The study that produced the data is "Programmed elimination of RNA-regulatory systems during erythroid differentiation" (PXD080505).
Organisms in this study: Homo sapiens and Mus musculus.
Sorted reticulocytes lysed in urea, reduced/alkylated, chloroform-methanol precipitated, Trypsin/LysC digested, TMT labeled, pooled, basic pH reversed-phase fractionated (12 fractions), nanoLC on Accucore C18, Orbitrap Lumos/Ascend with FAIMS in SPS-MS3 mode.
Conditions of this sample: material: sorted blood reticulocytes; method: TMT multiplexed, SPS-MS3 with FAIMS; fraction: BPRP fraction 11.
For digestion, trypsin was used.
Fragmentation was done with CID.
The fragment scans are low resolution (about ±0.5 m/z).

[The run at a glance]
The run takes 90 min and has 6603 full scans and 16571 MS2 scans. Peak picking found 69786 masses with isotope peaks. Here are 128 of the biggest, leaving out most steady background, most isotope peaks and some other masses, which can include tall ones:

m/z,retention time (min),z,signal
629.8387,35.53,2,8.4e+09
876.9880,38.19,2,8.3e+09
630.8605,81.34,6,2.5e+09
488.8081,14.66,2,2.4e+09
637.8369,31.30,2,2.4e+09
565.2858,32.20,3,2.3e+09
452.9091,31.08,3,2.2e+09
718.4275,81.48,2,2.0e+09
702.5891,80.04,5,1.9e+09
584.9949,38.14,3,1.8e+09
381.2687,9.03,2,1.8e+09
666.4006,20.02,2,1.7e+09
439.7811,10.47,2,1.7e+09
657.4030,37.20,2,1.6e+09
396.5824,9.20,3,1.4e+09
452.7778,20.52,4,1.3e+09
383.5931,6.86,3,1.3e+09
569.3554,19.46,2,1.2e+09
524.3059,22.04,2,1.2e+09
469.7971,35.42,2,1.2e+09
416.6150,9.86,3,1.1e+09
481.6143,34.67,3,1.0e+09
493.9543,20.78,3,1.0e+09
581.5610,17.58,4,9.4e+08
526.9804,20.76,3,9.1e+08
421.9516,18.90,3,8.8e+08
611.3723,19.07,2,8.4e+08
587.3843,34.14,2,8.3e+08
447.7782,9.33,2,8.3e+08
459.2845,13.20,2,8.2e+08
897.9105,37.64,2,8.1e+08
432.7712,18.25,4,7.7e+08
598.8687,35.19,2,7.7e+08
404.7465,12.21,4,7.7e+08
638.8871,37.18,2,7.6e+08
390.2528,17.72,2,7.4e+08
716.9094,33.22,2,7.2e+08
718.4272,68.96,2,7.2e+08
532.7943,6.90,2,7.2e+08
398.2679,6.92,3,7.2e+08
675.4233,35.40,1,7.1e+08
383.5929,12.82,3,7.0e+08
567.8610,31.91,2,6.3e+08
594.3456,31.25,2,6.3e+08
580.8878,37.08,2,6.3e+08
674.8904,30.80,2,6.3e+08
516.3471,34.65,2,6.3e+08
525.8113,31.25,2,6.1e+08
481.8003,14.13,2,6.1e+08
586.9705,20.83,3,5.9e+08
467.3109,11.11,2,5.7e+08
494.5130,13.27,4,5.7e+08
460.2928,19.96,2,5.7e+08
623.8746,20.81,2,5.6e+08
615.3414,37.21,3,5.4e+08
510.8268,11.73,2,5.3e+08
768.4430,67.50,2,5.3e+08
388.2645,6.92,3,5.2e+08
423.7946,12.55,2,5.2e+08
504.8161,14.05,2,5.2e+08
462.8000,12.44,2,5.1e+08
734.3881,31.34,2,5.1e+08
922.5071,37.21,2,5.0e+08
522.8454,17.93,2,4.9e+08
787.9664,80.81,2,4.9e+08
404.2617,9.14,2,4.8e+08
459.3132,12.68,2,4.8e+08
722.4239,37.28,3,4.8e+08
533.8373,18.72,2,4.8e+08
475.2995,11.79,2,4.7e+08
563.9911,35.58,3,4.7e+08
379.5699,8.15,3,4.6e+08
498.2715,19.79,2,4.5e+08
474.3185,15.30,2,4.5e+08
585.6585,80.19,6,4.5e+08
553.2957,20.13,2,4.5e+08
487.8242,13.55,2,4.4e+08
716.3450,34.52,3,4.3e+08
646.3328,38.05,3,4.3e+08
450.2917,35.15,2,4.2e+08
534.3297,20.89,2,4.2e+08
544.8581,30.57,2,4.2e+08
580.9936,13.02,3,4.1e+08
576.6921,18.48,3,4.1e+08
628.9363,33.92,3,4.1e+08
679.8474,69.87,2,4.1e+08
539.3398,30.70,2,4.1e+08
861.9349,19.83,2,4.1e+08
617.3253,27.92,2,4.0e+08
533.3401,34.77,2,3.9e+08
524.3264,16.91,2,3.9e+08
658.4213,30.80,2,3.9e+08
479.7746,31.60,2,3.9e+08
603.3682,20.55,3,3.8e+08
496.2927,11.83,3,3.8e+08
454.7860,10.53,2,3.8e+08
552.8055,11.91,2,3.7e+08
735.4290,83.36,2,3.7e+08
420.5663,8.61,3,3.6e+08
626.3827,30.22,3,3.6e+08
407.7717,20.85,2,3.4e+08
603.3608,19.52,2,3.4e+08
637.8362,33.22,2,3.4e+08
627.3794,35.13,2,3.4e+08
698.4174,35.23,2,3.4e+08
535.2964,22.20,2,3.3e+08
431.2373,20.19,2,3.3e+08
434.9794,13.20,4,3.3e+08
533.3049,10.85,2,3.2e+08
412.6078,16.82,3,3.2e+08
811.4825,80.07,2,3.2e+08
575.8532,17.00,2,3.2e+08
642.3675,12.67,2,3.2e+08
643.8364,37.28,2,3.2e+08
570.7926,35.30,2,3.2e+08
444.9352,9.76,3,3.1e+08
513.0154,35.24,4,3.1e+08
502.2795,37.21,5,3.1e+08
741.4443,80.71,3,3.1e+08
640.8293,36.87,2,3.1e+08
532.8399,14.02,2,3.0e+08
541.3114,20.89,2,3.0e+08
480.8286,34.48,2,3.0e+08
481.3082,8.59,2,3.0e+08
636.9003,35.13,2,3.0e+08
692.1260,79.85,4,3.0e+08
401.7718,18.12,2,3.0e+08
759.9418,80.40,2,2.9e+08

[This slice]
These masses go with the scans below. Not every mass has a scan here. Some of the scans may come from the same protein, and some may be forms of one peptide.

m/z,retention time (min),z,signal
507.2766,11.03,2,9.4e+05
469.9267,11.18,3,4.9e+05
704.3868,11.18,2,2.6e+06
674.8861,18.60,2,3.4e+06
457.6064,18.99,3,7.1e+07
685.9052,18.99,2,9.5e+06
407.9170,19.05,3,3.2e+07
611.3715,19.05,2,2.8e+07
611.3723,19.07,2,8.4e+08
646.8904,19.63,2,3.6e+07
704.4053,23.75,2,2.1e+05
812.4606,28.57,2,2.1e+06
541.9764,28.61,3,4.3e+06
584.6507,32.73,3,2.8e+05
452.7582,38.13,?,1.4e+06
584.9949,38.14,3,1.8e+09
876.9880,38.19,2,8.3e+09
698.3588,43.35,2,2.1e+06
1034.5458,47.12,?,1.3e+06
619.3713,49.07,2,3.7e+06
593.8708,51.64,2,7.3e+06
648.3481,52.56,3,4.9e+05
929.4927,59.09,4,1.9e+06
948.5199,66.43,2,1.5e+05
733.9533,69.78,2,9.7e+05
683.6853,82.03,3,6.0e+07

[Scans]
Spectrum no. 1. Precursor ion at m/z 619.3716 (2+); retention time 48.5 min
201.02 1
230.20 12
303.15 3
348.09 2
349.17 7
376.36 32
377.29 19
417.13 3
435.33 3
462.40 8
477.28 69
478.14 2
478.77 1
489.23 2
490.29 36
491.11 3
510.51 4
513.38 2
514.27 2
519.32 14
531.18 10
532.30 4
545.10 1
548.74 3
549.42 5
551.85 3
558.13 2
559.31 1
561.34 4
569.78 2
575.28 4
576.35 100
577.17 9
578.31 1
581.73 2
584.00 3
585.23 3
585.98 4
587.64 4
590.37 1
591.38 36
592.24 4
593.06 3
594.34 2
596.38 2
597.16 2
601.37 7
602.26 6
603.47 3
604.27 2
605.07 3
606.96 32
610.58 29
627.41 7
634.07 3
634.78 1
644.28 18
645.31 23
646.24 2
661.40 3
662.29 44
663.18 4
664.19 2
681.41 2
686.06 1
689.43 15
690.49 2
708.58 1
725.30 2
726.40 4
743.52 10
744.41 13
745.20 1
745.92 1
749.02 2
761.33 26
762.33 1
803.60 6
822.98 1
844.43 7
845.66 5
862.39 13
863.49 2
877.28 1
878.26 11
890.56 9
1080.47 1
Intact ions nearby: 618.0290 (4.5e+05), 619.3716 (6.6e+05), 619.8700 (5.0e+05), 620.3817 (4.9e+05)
Best hit: SLFSNIVTK[+229.1629] (prob. 0.99)
Protein: Bifunctional purine biosynthesis protein ATIC (Atic, Q9CWJ9)
Annotation: 348.09 b3 | 376.36 y1 | 417.13 b4-H2O | 435.33 b4 | 477.28 y2 | 478.14 y2+i | 519.32 y7^2 | 531.18 b5-H2O | 576.35 y3 | 577.17 y3+i | 610.58 parent-H2O^2 | 644.28 b6-H2O | 645.31 b6-NH3 | 646.24 b6-NH3+i | 662.29 b6 | 663.18 b6+i | 689.43 y4 | 690.49 y4+i | 744.41 b7-NH3 | 761.33 b7 | 762.33 b7+i | 803.60 y5 | 844.43 b8-H2O | 862.39 b8 | 863.49 b8+i | 890.56 y6

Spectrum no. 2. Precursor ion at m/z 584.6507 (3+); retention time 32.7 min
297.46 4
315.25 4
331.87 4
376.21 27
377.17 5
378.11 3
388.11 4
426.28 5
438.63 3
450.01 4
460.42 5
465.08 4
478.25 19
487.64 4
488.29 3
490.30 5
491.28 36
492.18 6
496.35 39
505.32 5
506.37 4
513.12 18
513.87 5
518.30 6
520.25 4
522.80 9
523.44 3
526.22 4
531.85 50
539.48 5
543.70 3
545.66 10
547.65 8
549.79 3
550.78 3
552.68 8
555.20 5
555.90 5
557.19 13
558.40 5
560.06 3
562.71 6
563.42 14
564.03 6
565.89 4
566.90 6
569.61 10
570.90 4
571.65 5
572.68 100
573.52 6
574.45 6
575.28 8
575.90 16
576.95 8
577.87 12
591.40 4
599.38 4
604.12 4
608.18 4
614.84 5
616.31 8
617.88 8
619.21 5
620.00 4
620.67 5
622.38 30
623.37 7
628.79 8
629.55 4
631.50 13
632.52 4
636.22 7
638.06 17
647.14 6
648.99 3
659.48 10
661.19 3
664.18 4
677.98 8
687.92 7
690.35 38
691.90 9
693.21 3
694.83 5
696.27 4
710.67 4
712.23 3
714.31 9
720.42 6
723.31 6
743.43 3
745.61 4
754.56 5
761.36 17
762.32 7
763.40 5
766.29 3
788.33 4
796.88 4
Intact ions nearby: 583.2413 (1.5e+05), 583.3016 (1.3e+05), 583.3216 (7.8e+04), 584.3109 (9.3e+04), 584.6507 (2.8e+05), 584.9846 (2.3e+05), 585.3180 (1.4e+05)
Best hit: SGVAYIVAPSGSTADK[+229.1629] (prob. 0.99)
Protein: Bifunctional purine biosynthesis protein ATIC (Atic, Q9CWJ9)
Annotation: 376.21 y1 | 377.17 y1+i | 478.25 b5 | 491.28 y2 | 492.18 y2+i | 496.35 y8^2 | 522.80 y9-H2O^2 | 531.85 y9^2 | 545.66 b12^2 | 622.38 b14-H2O^2 | 628.79 y11-H2O^2 | 631.50 b14^2 | 638.06 y11^2 | 690.35 b7 | 761.36 b8 | 762.32 b8+i

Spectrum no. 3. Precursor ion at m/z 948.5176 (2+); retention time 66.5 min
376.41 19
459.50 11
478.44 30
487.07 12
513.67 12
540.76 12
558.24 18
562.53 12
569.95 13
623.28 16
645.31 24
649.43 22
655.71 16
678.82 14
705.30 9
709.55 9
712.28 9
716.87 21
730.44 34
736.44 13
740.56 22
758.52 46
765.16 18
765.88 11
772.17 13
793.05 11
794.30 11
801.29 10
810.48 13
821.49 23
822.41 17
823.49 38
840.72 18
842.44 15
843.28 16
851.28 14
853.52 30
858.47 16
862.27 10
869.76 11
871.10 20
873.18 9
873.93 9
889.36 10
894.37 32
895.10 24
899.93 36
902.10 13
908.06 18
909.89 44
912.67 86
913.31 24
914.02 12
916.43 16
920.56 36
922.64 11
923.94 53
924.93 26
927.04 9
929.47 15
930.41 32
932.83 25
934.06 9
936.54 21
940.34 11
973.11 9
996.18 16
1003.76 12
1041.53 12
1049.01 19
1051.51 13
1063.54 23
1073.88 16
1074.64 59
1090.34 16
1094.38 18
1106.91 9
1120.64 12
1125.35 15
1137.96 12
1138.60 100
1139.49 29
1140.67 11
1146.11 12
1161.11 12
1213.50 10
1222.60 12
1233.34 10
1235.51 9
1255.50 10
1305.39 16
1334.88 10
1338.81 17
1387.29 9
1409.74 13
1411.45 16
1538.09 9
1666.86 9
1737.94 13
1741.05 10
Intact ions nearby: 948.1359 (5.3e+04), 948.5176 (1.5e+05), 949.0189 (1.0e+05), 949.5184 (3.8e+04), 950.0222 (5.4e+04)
Best hit: [+229.1629]-EQASLPFASSSWK[+229.1629] (prob. 0.99)
Protein: HEAT repeat-containing protein 6 (Heatr6, Q6P1G0)
Annotation: 376.41 y1 | 558.24 b3 | 569.95 y8^2 | 645.31 b4 | 649.43 y3 | 730.44 a5 | 736.44 y4 | 758.52 b5 | 823.49 y5 | 894.37 y6 | 1041.53 y7 | 1120.64 y8-H2O | 1138.60 y8 | 1139.49 y8+i | 1338.81 y10 | 1409.74 y11

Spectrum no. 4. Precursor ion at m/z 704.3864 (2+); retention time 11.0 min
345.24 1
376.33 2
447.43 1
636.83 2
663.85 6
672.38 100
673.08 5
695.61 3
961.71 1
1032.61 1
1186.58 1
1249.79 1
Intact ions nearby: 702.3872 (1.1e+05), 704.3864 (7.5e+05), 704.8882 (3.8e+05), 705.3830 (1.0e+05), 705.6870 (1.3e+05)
Best hit: [+229.1629]-DM[+15.9949]NQNLAK[+229.1629] (prob. 0.90)
Protein: Monofunctional C1-tetrahydrofolate synthase, mitochondrial (Mthfd1l, Q3V3R1)
Annotation: 345.24 b1 | 376.33 y1 | 447.43 y2 | 695.61 parent-H2O^2 | 1032.61 b7

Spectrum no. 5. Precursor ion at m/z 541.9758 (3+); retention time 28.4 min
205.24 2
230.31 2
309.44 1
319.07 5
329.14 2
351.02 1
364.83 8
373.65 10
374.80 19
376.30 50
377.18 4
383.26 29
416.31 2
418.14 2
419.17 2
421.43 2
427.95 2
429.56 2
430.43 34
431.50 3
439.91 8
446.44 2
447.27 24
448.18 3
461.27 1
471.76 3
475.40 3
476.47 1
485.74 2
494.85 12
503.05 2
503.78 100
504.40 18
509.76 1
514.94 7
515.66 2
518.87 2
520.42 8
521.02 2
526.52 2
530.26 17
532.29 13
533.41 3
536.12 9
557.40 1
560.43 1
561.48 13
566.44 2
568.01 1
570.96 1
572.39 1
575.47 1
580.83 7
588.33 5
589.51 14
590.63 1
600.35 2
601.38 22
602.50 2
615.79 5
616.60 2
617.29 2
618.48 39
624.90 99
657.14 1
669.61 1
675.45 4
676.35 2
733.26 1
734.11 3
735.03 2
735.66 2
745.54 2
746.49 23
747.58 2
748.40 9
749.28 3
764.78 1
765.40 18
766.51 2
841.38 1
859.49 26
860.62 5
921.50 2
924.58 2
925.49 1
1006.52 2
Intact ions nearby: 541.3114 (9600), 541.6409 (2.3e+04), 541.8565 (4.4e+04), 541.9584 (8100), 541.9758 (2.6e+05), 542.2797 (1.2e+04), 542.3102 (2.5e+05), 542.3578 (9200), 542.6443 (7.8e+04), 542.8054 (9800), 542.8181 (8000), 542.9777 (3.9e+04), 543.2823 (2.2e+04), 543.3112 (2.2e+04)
Best hit: [+229.1629]-LSSASAIM[+15.9949]GNAK[+229.1629] (prob. 0.99)
Protein: Hemoglobin subunit beta-1 (Hbb-b1, P02088) (or a close relative)
Annotation: 364.83 b6-H2O^2 | 373.65 b6^2 | 376.30 y1 | 377.18 y1+i | 383.26 y5^2 | 421.43 b7-H2O^2 | 430.43 b7^2 or b2 | 439.91 y6^2 | 447.27 y2 | 448.18 y2+i | 475.40 y7^2 | 494.85 b8-H2O^2 | 503.78 b8^2 | 532.29 b9^2 | 536.12 parent-H2O^3 | 561.48 y3 | 588.33 b4 | 589.51 b10^2 | 600.35 y4-H2O | 601.38 y4-NH3 | 602.50 y4-NH3+i | 618.48 y4 | 624.90 b11^2 | 675.45 b5 | 676.35 b5+i | 746.49 b6 | 747.58 b6+i | 748.40 y5-NH3 | 749.28 y5-NH3+i | 765.40 y5 | 766.51 y5+i | 859.49 b7 | 860.62 b7+i

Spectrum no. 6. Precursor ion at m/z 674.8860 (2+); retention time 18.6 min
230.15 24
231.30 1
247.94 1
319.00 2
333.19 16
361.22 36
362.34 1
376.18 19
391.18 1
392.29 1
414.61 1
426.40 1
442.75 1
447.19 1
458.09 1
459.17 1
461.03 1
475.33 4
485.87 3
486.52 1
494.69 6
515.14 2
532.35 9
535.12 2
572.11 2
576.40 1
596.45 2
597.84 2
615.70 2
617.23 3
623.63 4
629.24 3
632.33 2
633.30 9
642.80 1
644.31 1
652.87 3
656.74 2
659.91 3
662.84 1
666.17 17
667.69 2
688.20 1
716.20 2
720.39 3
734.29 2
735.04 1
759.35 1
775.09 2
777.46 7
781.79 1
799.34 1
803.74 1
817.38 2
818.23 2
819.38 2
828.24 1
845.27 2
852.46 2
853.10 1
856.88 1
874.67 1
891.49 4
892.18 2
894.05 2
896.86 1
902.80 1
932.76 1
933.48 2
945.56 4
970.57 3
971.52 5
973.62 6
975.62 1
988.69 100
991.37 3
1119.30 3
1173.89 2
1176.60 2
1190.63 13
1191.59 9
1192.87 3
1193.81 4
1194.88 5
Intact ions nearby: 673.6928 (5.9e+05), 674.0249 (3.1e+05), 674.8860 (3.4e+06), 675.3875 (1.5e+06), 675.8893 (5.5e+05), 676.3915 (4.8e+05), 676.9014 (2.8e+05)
Best hit: [+229.1629]-MPNGSTGVK[+229.1629] (prob. 0.99)
Protein: Heat shock 70 kDa protein 4L (Hspa4l, P48722)
Annotation: 333.19 a1 | 361.22 b1 | 362.34 b1+i | 376.18 y1 | 475.33 y2 | 494.69 y8^2 | 532.35 y3 | 629.24 b4 | 633.30 y4 | 666.17 parent-H2O^2 | 716.20 b5 | 720.39 y5 | 777.46 y6 | 817.38 b6 | 891.49 y7 | 945.56 a8 | 970.57 y8-H2O | 971.52 y8-NH3 | 973.62 b8 | 988.69 y8

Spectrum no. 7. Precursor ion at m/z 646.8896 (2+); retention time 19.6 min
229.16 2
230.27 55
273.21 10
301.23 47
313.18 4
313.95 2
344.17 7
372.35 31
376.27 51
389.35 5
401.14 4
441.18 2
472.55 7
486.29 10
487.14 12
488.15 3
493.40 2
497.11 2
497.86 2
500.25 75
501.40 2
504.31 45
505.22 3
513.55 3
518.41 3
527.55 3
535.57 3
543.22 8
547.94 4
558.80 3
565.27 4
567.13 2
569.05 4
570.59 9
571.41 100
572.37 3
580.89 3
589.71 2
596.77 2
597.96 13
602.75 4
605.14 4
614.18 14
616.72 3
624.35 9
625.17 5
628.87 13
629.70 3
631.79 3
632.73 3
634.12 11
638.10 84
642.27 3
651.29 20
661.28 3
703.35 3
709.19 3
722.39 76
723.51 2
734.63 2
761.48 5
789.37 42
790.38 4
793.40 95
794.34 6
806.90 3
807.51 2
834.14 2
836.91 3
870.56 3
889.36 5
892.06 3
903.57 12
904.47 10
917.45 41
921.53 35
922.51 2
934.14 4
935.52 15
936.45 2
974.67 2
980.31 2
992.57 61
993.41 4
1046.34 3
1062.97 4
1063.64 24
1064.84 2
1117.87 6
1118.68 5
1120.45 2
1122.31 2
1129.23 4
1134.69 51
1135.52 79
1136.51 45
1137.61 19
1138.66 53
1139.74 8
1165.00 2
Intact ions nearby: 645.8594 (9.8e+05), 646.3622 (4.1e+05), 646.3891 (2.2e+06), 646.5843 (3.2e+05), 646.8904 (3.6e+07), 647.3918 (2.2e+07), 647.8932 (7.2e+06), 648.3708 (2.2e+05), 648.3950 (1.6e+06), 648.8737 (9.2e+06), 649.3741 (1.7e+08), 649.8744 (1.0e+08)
Best hit: [+229.1629]-AAQAAFQK[+229.1629] (prob. 0.99)
Protein: Hemoglobin subunit beta-1 (Hbb-b1, P02088) (or a close relative)
Annotation: 273.21 a1 | 301.23 b1 | 344.17 a2 | 372.35 b2 | 376.27 y1 | 486.29 y2-H2O | 500.25 b3 | 501.40 b3+i | 504.31 y2 | 505.22 y2+i | 571.41 b4 | 572.37 b4+i | 624.35 b5-H2O | 638.10 parent-H2O^2 | 642.27 b5 | 651.29 y3 | 722.39 y4 | 723.51 y4+i | 789.37 b6 | 790.38 b6+i | 793.40 y5 | 794.34 y5+i | 917.45 b7 | 921.53 y6 | 922.51 y6+i | 992.57 y7 | 993.41 y7+i

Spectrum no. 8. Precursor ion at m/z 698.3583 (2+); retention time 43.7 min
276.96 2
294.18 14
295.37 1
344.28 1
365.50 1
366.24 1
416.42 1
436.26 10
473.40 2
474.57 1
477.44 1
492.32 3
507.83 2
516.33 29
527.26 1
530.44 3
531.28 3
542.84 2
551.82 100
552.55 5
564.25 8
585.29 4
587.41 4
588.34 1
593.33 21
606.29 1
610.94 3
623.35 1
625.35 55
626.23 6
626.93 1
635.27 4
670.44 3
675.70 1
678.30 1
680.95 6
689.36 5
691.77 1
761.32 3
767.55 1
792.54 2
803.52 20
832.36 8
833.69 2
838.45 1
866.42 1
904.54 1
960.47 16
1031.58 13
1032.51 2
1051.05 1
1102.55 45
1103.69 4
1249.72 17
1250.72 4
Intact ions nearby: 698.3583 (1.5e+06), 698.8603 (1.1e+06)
Best hit: [+229.1629]-DFTPAAQAAFQ (prob. 0.99)
Protein: Hemoglobin subunit beta-1 (Hbb-b1, P02088) (or a close relative)
Annotation: 294.18 y2 | 436.26 y4 | 492.32 b2 | 564.25 y5 | 593.33 b3 | 635.27 y6 | 761.32 b5 | 803.52 y8 | 832.36 b6 | 960.47 b7 | 1031.58 b8 | 1032.51 b8+i | 1102.55 b9 | 1103.69 b9+i | 1249.72 b10 | 1250.72 b10+i

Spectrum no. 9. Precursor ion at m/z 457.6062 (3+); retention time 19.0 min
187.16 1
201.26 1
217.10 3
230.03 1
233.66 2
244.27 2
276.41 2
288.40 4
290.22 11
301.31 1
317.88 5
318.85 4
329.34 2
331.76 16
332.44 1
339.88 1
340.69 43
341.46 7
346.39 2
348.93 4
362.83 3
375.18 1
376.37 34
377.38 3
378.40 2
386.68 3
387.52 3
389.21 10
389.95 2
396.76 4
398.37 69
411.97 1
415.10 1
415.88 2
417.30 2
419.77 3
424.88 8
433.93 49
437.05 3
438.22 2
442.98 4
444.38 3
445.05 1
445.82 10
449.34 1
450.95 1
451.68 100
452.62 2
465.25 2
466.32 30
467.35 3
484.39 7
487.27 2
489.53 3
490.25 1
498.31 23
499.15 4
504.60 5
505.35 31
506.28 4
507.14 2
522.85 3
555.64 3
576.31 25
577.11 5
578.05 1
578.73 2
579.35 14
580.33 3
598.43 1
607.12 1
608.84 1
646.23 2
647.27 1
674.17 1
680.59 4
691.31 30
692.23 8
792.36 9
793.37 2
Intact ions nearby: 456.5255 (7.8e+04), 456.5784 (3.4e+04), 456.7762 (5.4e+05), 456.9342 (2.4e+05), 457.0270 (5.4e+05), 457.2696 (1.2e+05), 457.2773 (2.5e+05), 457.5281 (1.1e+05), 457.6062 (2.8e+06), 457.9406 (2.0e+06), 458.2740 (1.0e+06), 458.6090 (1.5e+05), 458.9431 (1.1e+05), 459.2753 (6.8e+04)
Best hit: [+229.1629]-VHLTDAEK[+229.1629] (prob. 0.99)
Protein: Hemoglobin subunit beta-1 (Hbb-b1, P02088) (or a close relative)
Annotation: 290.22 b3^2 | 329.34 b1 | 331.76 b4-H2O^2 | 340.69 b4^2 | 376.37 y1 | 377.38 y1+i | 389.21 b5-H2O^2 | 396.76 y5^2 | 398.37 b5^2 | 424.88 b6-H2O^2 | 433.93 b6^2 | 451.68 parent-H2O^3 | 466.32 b2 | 467.35 b2+i | 487.27 y2-H2O | 498.31 b7^2 | 505.35 y2 | 506.28 y2+i | 576.31 y3 | 577.11 y3+i | 579.35 b3 | 580.33 b3+i | 691.31 y4 | 692.23 y4+i | 792.36 y5 | 793.37 y5+i

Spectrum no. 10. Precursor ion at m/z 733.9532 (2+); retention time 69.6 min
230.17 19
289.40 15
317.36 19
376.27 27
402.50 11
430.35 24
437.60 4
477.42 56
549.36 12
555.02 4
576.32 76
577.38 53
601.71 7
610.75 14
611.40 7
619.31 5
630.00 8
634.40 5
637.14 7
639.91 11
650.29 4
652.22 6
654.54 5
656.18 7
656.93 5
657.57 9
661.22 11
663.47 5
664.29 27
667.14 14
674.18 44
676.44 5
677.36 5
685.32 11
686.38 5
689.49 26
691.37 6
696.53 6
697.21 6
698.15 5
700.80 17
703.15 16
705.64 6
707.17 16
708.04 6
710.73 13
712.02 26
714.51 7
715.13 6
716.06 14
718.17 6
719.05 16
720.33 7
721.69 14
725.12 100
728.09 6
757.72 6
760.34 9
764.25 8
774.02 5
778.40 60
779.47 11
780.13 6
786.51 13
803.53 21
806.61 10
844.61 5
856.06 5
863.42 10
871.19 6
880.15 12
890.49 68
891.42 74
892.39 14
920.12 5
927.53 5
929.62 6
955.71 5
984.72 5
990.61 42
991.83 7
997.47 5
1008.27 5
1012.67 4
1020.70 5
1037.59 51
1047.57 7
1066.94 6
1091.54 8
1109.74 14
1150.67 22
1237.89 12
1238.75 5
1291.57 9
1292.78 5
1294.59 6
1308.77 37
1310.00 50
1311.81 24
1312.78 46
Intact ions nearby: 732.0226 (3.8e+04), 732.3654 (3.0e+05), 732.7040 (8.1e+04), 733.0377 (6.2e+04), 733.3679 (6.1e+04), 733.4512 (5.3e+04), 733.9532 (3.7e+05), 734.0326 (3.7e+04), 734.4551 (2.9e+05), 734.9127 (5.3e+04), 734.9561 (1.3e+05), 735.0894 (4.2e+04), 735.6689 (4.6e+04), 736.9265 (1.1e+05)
Against scan 1, the neutral mass is about 229.16 Da heavier. Shared peaks include scan 1's y1, y2, y3, y4, y5 and y6. Moved by the same mass: scan 1's b4 to 664.29, b6 to 891.42, b7 to 990.61, b8 to 1091.54.
Best hit: [+229.1629]-SLFSNIVTK[+229.1629] (prob. 0.99)
Protein: Bifunctional purine biosynthesis protein ATIC (Atic, Q9CWJ9)
Annotation: 376.27 y1 | 402.50 y5^2 | 430.35 b2 | 477.42 y2 | 549.36 a3 | 576.32 y3 | 664.29 b4 | 689.49 y4 | 725.12 parent-H2O^2 | 760.34 b5-H2O | 778.40 b5 | 779.47 b5+i | 786.51 y5-NH3 | 803.53 y5 | 890.49 y6 | 891.42 b6 | 892.39 b6+i | 990.61 b7 | 1037.59 y7 | 1091.54 b8 | 1150.67 y8

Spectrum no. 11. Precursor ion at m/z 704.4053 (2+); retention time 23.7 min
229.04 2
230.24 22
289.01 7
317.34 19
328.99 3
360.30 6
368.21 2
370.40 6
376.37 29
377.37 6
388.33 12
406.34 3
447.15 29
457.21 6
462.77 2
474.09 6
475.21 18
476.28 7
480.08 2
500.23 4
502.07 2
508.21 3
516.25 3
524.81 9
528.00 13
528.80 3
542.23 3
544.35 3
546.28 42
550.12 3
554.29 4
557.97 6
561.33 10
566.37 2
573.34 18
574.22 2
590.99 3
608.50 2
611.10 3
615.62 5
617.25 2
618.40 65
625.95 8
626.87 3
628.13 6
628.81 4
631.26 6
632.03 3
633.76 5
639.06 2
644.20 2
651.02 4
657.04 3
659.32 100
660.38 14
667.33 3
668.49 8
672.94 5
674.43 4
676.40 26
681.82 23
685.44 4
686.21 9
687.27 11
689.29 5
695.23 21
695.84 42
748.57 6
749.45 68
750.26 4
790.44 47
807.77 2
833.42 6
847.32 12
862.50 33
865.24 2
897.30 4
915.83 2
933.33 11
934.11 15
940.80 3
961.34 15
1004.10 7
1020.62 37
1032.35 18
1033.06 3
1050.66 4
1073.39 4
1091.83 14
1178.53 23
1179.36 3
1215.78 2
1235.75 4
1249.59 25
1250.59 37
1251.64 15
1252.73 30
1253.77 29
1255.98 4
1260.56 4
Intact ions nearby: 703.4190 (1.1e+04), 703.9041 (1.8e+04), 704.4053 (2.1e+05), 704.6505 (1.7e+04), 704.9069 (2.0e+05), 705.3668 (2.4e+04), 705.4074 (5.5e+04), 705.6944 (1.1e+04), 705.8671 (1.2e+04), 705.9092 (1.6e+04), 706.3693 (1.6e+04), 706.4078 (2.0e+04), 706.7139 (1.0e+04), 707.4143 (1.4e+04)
Against scan 5, this peptide measures about 216.11 Da lighter. Shared peaks include scan 5's y1, y3 and y4.
Best hit: [+229.1629]-SASAIMGNAK[+229.1629] (prob. 0.99)
Protein: Hemoglobin subunit beta-1 (Hbb-b1, P02088) (or a close relative)
Annotation: 317.34 b1 | 360.30 a2 | 376.37 y1 | 377.37 y1+i | 388.33 b2 | 447.15 y2 or a3 | 457.21 b3-H2O | 475.21 b3 | 476.28 b3+i | 544.35 y3-NH3 | 546.28 b4 | 561.33 y3 | 618.40 y4 | 659.32 b5 | 660.38 b5+i | 695.84 parent-H2O^2 | 749.45 y5 | 750.26 y5+i | 790.44 b6 | 847.32 b7 | 862.50 y6 | 961.34 b8 | 1020.62 y8 | 1032.35 b9 | 1091.83 y9

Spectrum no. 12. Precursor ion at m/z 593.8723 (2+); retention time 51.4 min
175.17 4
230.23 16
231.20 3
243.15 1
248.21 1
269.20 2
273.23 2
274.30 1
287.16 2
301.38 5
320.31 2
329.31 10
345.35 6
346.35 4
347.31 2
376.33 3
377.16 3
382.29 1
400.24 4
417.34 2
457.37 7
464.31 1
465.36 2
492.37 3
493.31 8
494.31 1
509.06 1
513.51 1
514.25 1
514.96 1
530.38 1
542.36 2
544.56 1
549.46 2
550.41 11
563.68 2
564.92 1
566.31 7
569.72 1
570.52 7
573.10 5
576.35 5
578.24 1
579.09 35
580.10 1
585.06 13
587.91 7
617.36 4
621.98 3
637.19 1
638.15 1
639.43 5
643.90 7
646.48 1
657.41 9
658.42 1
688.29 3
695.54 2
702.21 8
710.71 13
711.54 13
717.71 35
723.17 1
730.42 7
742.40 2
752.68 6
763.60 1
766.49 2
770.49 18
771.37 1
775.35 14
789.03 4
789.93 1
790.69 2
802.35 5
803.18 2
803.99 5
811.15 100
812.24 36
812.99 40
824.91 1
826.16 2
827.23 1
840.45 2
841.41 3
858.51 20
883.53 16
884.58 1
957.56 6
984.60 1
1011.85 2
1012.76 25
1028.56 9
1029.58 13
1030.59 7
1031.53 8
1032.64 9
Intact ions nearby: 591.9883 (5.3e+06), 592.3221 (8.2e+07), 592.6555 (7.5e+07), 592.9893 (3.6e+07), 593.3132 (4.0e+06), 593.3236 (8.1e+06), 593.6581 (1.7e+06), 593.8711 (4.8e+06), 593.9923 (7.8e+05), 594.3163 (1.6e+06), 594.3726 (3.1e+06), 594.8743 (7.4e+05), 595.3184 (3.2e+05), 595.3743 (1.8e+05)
Best hit: [+229.1629]-VQLSLLER (prob. 0.99)
Protein: Monofunctional C1-tetrahydrofolate synthase, mitochondrial (Mthfd1l, Q3V3R1)
Annotation: 175.17 y1 | 301.38 a1 | 329.31 b1 | 400.24 y3-NH3 | 457.37 b2 | 570.52 b3 | 585.06 parent-H2O^2 | 617.36 y5 | 639.43 b4-H2O | 657.41 b4 | 658.42 b4+i | 730.42 y6 | 770.49 b5 | 771.37 b5+i | 840.45 y7-H2O | 841.41 y7-NH3 | 858.51 y7 | 883.53 b6 | 884.58 b6+i | 1012.76 b7

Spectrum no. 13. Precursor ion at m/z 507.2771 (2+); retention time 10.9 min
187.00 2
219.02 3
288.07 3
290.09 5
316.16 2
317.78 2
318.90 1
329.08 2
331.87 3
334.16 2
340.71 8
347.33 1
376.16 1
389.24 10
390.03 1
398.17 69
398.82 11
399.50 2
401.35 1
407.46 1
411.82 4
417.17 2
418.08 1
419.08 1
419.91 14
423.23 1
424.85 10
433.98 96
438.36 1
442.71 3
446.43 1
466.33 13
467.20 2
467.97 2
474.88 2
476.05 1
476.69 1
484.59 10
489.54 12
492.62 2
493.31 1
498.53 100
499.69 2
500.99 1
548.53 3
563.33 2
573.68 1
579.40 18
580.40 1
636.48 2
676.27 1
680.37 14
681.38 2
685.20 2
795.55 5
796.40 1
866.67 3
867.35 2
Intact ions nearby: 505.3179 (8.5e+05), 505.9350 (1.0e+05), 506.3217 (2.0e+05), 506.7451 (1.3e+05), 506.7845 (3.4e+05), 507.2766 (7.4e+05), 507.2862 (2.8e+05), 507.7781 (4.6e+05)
Relative to scan 9, this peptide measures about 357.26 Da lighter. The peaks in common include scan 9's b1, b2, b3, b4^2, b5^2 and b6^2. Shifted by that mass: scan 9's y3 to 219.02 (y2 here), y4 to 334.16 (y3 here).
Best hit: [+229.1629]-VHLTDAE (prob. 0.98)
Protein: Hemoglobin subunit beta-1 (Hbb-b1, P02088) (or a close relative)
Annotation: 219.02 y2 | 316.16 y3-H2O | 329.08 b1 | 334.16 y3 | 340.71 b4^2 | 398.17 b5^2 | 417.17 y4-H2O | 424.85 b6-H2O^2 | 433.98 b6^2 | 466.33 b2 | 467.20 b2+i | 498.53 parent-H2O^2 | 579.40 b3 | 580.40 b3+i | 680.37 b4 | 681.38 b4+i | 795.55 b5 | 796.40 b5+i | 866.67 b6

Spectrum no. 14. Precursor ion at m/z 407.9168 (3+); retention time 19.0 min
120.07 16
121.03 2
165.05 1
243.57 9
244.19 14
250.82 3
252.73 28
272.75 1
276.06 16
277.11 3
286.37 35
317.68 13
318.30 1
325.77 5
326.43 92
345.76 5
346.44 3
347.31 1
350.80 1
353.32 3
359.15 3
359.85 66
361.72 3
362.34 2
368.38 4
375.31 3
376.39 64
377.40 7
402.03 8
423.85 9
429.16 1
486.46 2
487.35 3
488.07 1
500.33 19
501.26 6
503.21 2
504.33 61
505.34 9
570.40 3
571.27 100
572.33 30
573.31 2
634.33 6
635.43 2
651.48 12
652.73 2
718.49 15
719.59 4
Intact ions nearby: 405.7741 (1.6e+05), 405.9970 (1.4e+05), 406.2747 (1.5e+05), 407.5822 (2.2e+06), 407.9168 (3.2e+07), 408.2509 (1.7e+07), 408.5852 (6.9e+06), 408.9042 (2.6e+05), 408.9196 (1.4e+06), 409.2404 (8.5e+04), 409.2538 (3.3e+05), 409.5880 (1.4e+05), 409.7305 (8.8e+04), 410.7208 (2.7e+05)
Compared with scan 7, this peptide measures about 71.04 Da lighter. Shared peaks include that scan's y1, y2 and y3. Shifted by that mass: that scan's b4 to 500.33 (b3 here), b5 to 571.27 (b4 here), b6 to 718.49 (b5 here).
Best hit: [+229.1629]-AQAAFQK[+229.1629] (prob. 0.99)
Protein: Hemoglobin subunit beta-1 (Hbb-b1, P02088) (or a close relative)
Annotation: 120.07 imm(F) | 252.73 y2^2 | 286.37 b4^2 | 326.43 y3^2 | 359.85 b5^2 | 361.72 y4^2 | 376.39 y1 | 377.40 y1+i | 402.03 parent-H2O^3 | 423.85 b6^2 | 486.46 y2-H2O | 487.35 y2-NH3 | 500.33 b3 | 501.26 b3+i | 504.33 y2 | 505.34 y2+i | 571.27 b4 | 572.33 b4+i | 634.33 y3-NH3 | 635.43 y3-NH3+i | 651.48 y3 | 718.49 b5 | 719.59 b5+i

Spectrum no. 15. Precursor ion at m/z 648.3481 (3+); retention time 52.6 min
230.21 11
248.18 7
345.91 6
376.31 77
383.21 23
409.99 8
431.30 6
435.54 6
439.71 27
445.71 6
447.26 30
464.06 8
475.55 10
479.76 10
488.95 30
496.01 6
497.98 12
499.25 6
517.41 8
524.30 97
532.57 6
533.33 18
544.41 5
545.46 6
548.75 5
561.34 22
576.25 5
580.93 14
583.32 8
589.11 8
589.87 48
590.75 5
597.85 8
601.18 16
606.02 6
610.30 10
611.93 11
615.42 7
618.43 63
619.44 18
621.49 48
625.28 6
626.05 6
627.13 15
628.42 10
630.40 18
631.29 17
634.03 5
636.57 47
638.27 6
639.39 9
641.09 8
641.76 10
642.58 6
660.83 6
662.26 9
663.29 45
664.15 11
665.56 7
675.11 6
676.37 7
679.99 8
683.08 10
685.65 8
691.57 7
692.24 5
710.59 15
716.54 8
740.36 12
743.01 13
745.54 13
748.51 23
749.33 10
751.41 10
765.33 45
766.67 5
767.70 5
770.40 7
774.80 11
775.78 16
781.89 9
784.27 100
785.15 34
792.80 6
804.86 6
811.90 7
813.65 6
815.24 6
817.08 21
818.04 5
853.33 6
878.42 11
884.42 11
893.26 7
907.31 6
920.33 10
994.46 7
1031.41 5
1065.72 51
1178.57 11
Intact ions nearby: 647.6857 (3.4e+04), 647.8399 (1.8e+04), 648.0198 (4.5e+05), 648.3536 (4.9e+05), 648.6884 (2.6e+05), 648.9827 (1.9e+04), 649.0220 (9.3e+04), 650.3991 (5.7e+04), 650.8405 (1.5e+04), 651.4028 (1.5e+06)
Relative to scan 5, the neutral mass is about 319.12 Da heavier. Shared peaks include that scan's y1, y2, y3, y4, y5, y5^2, y6^2 and y7^2. Moved by the same mass, divided by the ion's charge: that scan's b5 to 994.46 (b8 here), b6 to 1065.72 (b9 here), b6^2 to 533.33 (b9^2 here), b7 to 1178.57 (b10 here), b8^2 to 663.29 (b11^2 here).
Best hit: [+229.1629]-FGDLSSASAIM[+15.9949]GNAK[+229.1629] (prob. 0.99)
Protein: Hemoglobin subunit beta-1 (Hbb-b1, P02088) (or a close relative)
Annotation: 376.31 y1 | 383.21 y5^2 | 439.71 y6^2 | 447.26 y2 | 475.55 y7^2 | 488.95 b8-H2O^2 | 497.98 b8^2 | 524.30 b9-H2O^2 | 533.33 b9^2 | 561.34 y3 | 580.93 b10-H2O^2 | 589.87 b10^2 | 597.85 y10^2 | 618.43 y4 | 619.44 y4+i | 641.76 y11^2 | 662.26 b4 | 663.29 b11^2 | 683.08 b12-H2O^2 | 765.33 y5 | 784.27 y14^2 or b14^2 | 878.42 y6 | 994.46 b8 | 1065.72 b9 | 1178.57 b10

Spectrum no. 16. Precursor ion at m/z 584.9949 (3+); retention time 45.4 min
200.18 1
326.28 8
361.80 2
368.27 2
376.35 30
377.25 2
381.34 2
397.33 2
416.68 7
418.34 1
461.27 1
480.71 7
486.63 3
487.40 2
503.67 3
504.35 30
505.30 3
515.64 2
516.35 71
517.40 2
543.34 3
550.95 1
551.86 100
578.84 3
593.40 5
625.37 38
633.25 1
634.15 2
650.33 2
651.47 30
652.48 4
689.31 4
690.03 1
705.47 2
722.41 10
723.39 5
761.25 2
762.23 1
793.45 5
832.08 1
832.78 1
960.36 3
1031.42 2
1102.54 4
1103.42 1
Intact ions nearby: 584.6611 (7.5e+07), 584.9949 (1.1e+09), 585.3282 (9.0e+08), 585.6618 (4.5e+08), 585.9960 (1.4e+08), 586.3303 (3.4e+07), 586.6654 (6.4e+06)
Against scan 8, the neutral mass is about 357.26 Da heavier. Shared peaks include that scan's b3, b7, b8 and b9. Moved by the same mass: scan 8's y2 to 651.47 (y3 here), y4 to 793.45 (y5 here).
Best hit: [+229.1629]-DFTPAAQAAFQK[+229.1629] (prob. 0.99)
Protein: Hemoglobin subunit beta-1 (Hbb-b1, P02088) (or a close relative)
Annotation: 326.28 y3^2 | 361.80 y4^2 | 376.35 y1 | 377.25 y1+i | 397.33 y5^2 | 416.68 b6^2 | 480.71 b7^2 | 504.35 y2 | 505.30 y2+i | 516.35 b8^2 | 551.86 b9^2 | 593.40 b3 | 625.37 b10^2 | 651.47 y3 | 652.48 y3+i | 689.31 b11^2 | 722.41 y4 | 723.39 y4+i | 793.45 y5 | 960.36 b7 | 1031.42 b8 | 1102.54 b9 | 1103.42 b9+i

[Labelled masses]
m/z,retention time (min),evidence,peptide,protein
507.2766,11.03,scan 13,[+229.1629]-VHLTDAE,Hbb-b1 (or a close relative)
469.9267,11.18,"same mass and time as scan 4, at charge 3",[+229.1629]-DM[+15.9949]NQNLAK[+229.1629],Mthfd1l
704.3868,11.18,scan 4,[+229.1629]-DM[+15.9949]NQNLAK[+229.1629],Mthfd1l
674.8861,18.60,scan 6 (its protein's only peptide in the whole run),[+229.1629]-MPNGSTGVK[+229.1629],Hspa4l (rests on one peptide)
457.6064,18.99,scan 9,[+229.1629]-VHLTDAEK[+229.1629],Hbb-b1 (or a close relative)
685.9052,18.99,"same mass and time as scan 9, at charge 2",[+229.1629]-VHLTDAEK[+229.1629],Hbb-b1 (or a close relative)
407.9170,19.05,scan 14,[+229.1629]-AQAAFQK[+229.1629],Hbb-b1 (or a close relative)
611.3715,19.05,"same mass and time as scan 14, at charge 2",[+229.1629]-AQAAFQK[+229.1629],Hbb-b1 (or a close relative)
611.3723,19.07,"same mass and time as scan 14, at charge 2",[+229.1629]-AQAAFQK[+229.1629],Hbb-b1 (or a close relative)
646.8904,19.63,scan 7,[+229.1629]-AAQAAFQK[+229.1629],Hbb-b1 (or a close relative)
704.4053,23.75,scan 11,[+229.1629]-SASAIMGNAK[+229.1629],Hbb-b1 (or a close relative)
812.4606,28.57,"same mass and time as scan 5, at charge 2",[+229.1629]-LSSASAIM[+15.9949]GNAK[+229.1629],Hbb-b1 (or a close relative)
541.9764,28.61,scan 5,[+229.1629]-LSSASAIM[+15.9949]GNAK[+229.1629],Hbb-b1 (or a close relative)
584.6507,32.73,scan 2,SGVAYIVAPSGSTADK[+229.1629],Atic
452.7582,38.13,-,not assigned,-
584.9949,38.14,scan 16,[+229.1629]-DFTPAAQAAFQK[+229.1629],Hbb-b1 (or a close relative)
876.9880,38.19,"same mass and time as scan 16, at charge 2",[+229.1629]-DFTPAAQAAFQK[+229.1629],Hbb-b1 (or a close relative)
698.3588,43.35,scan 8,[+229.1629]-DFTPAAQAAFQ,Hbb-b1 (or a close relative)
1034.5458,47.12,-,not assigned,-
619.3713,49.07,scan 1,SLFSNIVTK[+229.1629],Atic
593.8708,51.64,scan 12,[+229.1629]-VQLSLLER,Mthfd1l
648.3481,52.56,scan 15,[+229.1629]-FGDLSSASAIM[+15.9949]GNAK[+229.1629],Hbb-b1 (or a close relative)
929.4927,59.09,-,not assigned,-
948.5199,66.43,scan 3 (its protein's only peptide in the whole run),[+229.1629]-EQASLPFASSSWK[+229.1629],Heatr6 (rests on one peptide)
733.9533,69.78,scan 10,[+229.1629]-SLFSNIVTK[+229.1629],Atic
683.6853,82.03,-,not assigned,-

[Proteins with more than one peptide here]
- Scans 1, 2 and 10: 2 peptides of Bifunctional purine biosynthesis protein ATIC (Atic, Q9CWJ9). These scans cover residues 398-406 and 554-569 of its 592 residues.
- Scans 4 and 12: 2 peptides of Monofunctional C1-tetrahydrofolate synthase, mitochondrial (Mthfd1l, Q3V3R1). These scans cover residues 112-119 and 397-404 of its 977 residues.
- Scans 5, 7, 8, 9, 11, 13, 14, 15 and 16: 9 peptides of Hemoglobin subunit beta-1 (Hbb-b1, P02088). These scans cover residues 2-9, 46-60 and 122-133 of its 147 residues. 6 of the peptides could also come from a close relative.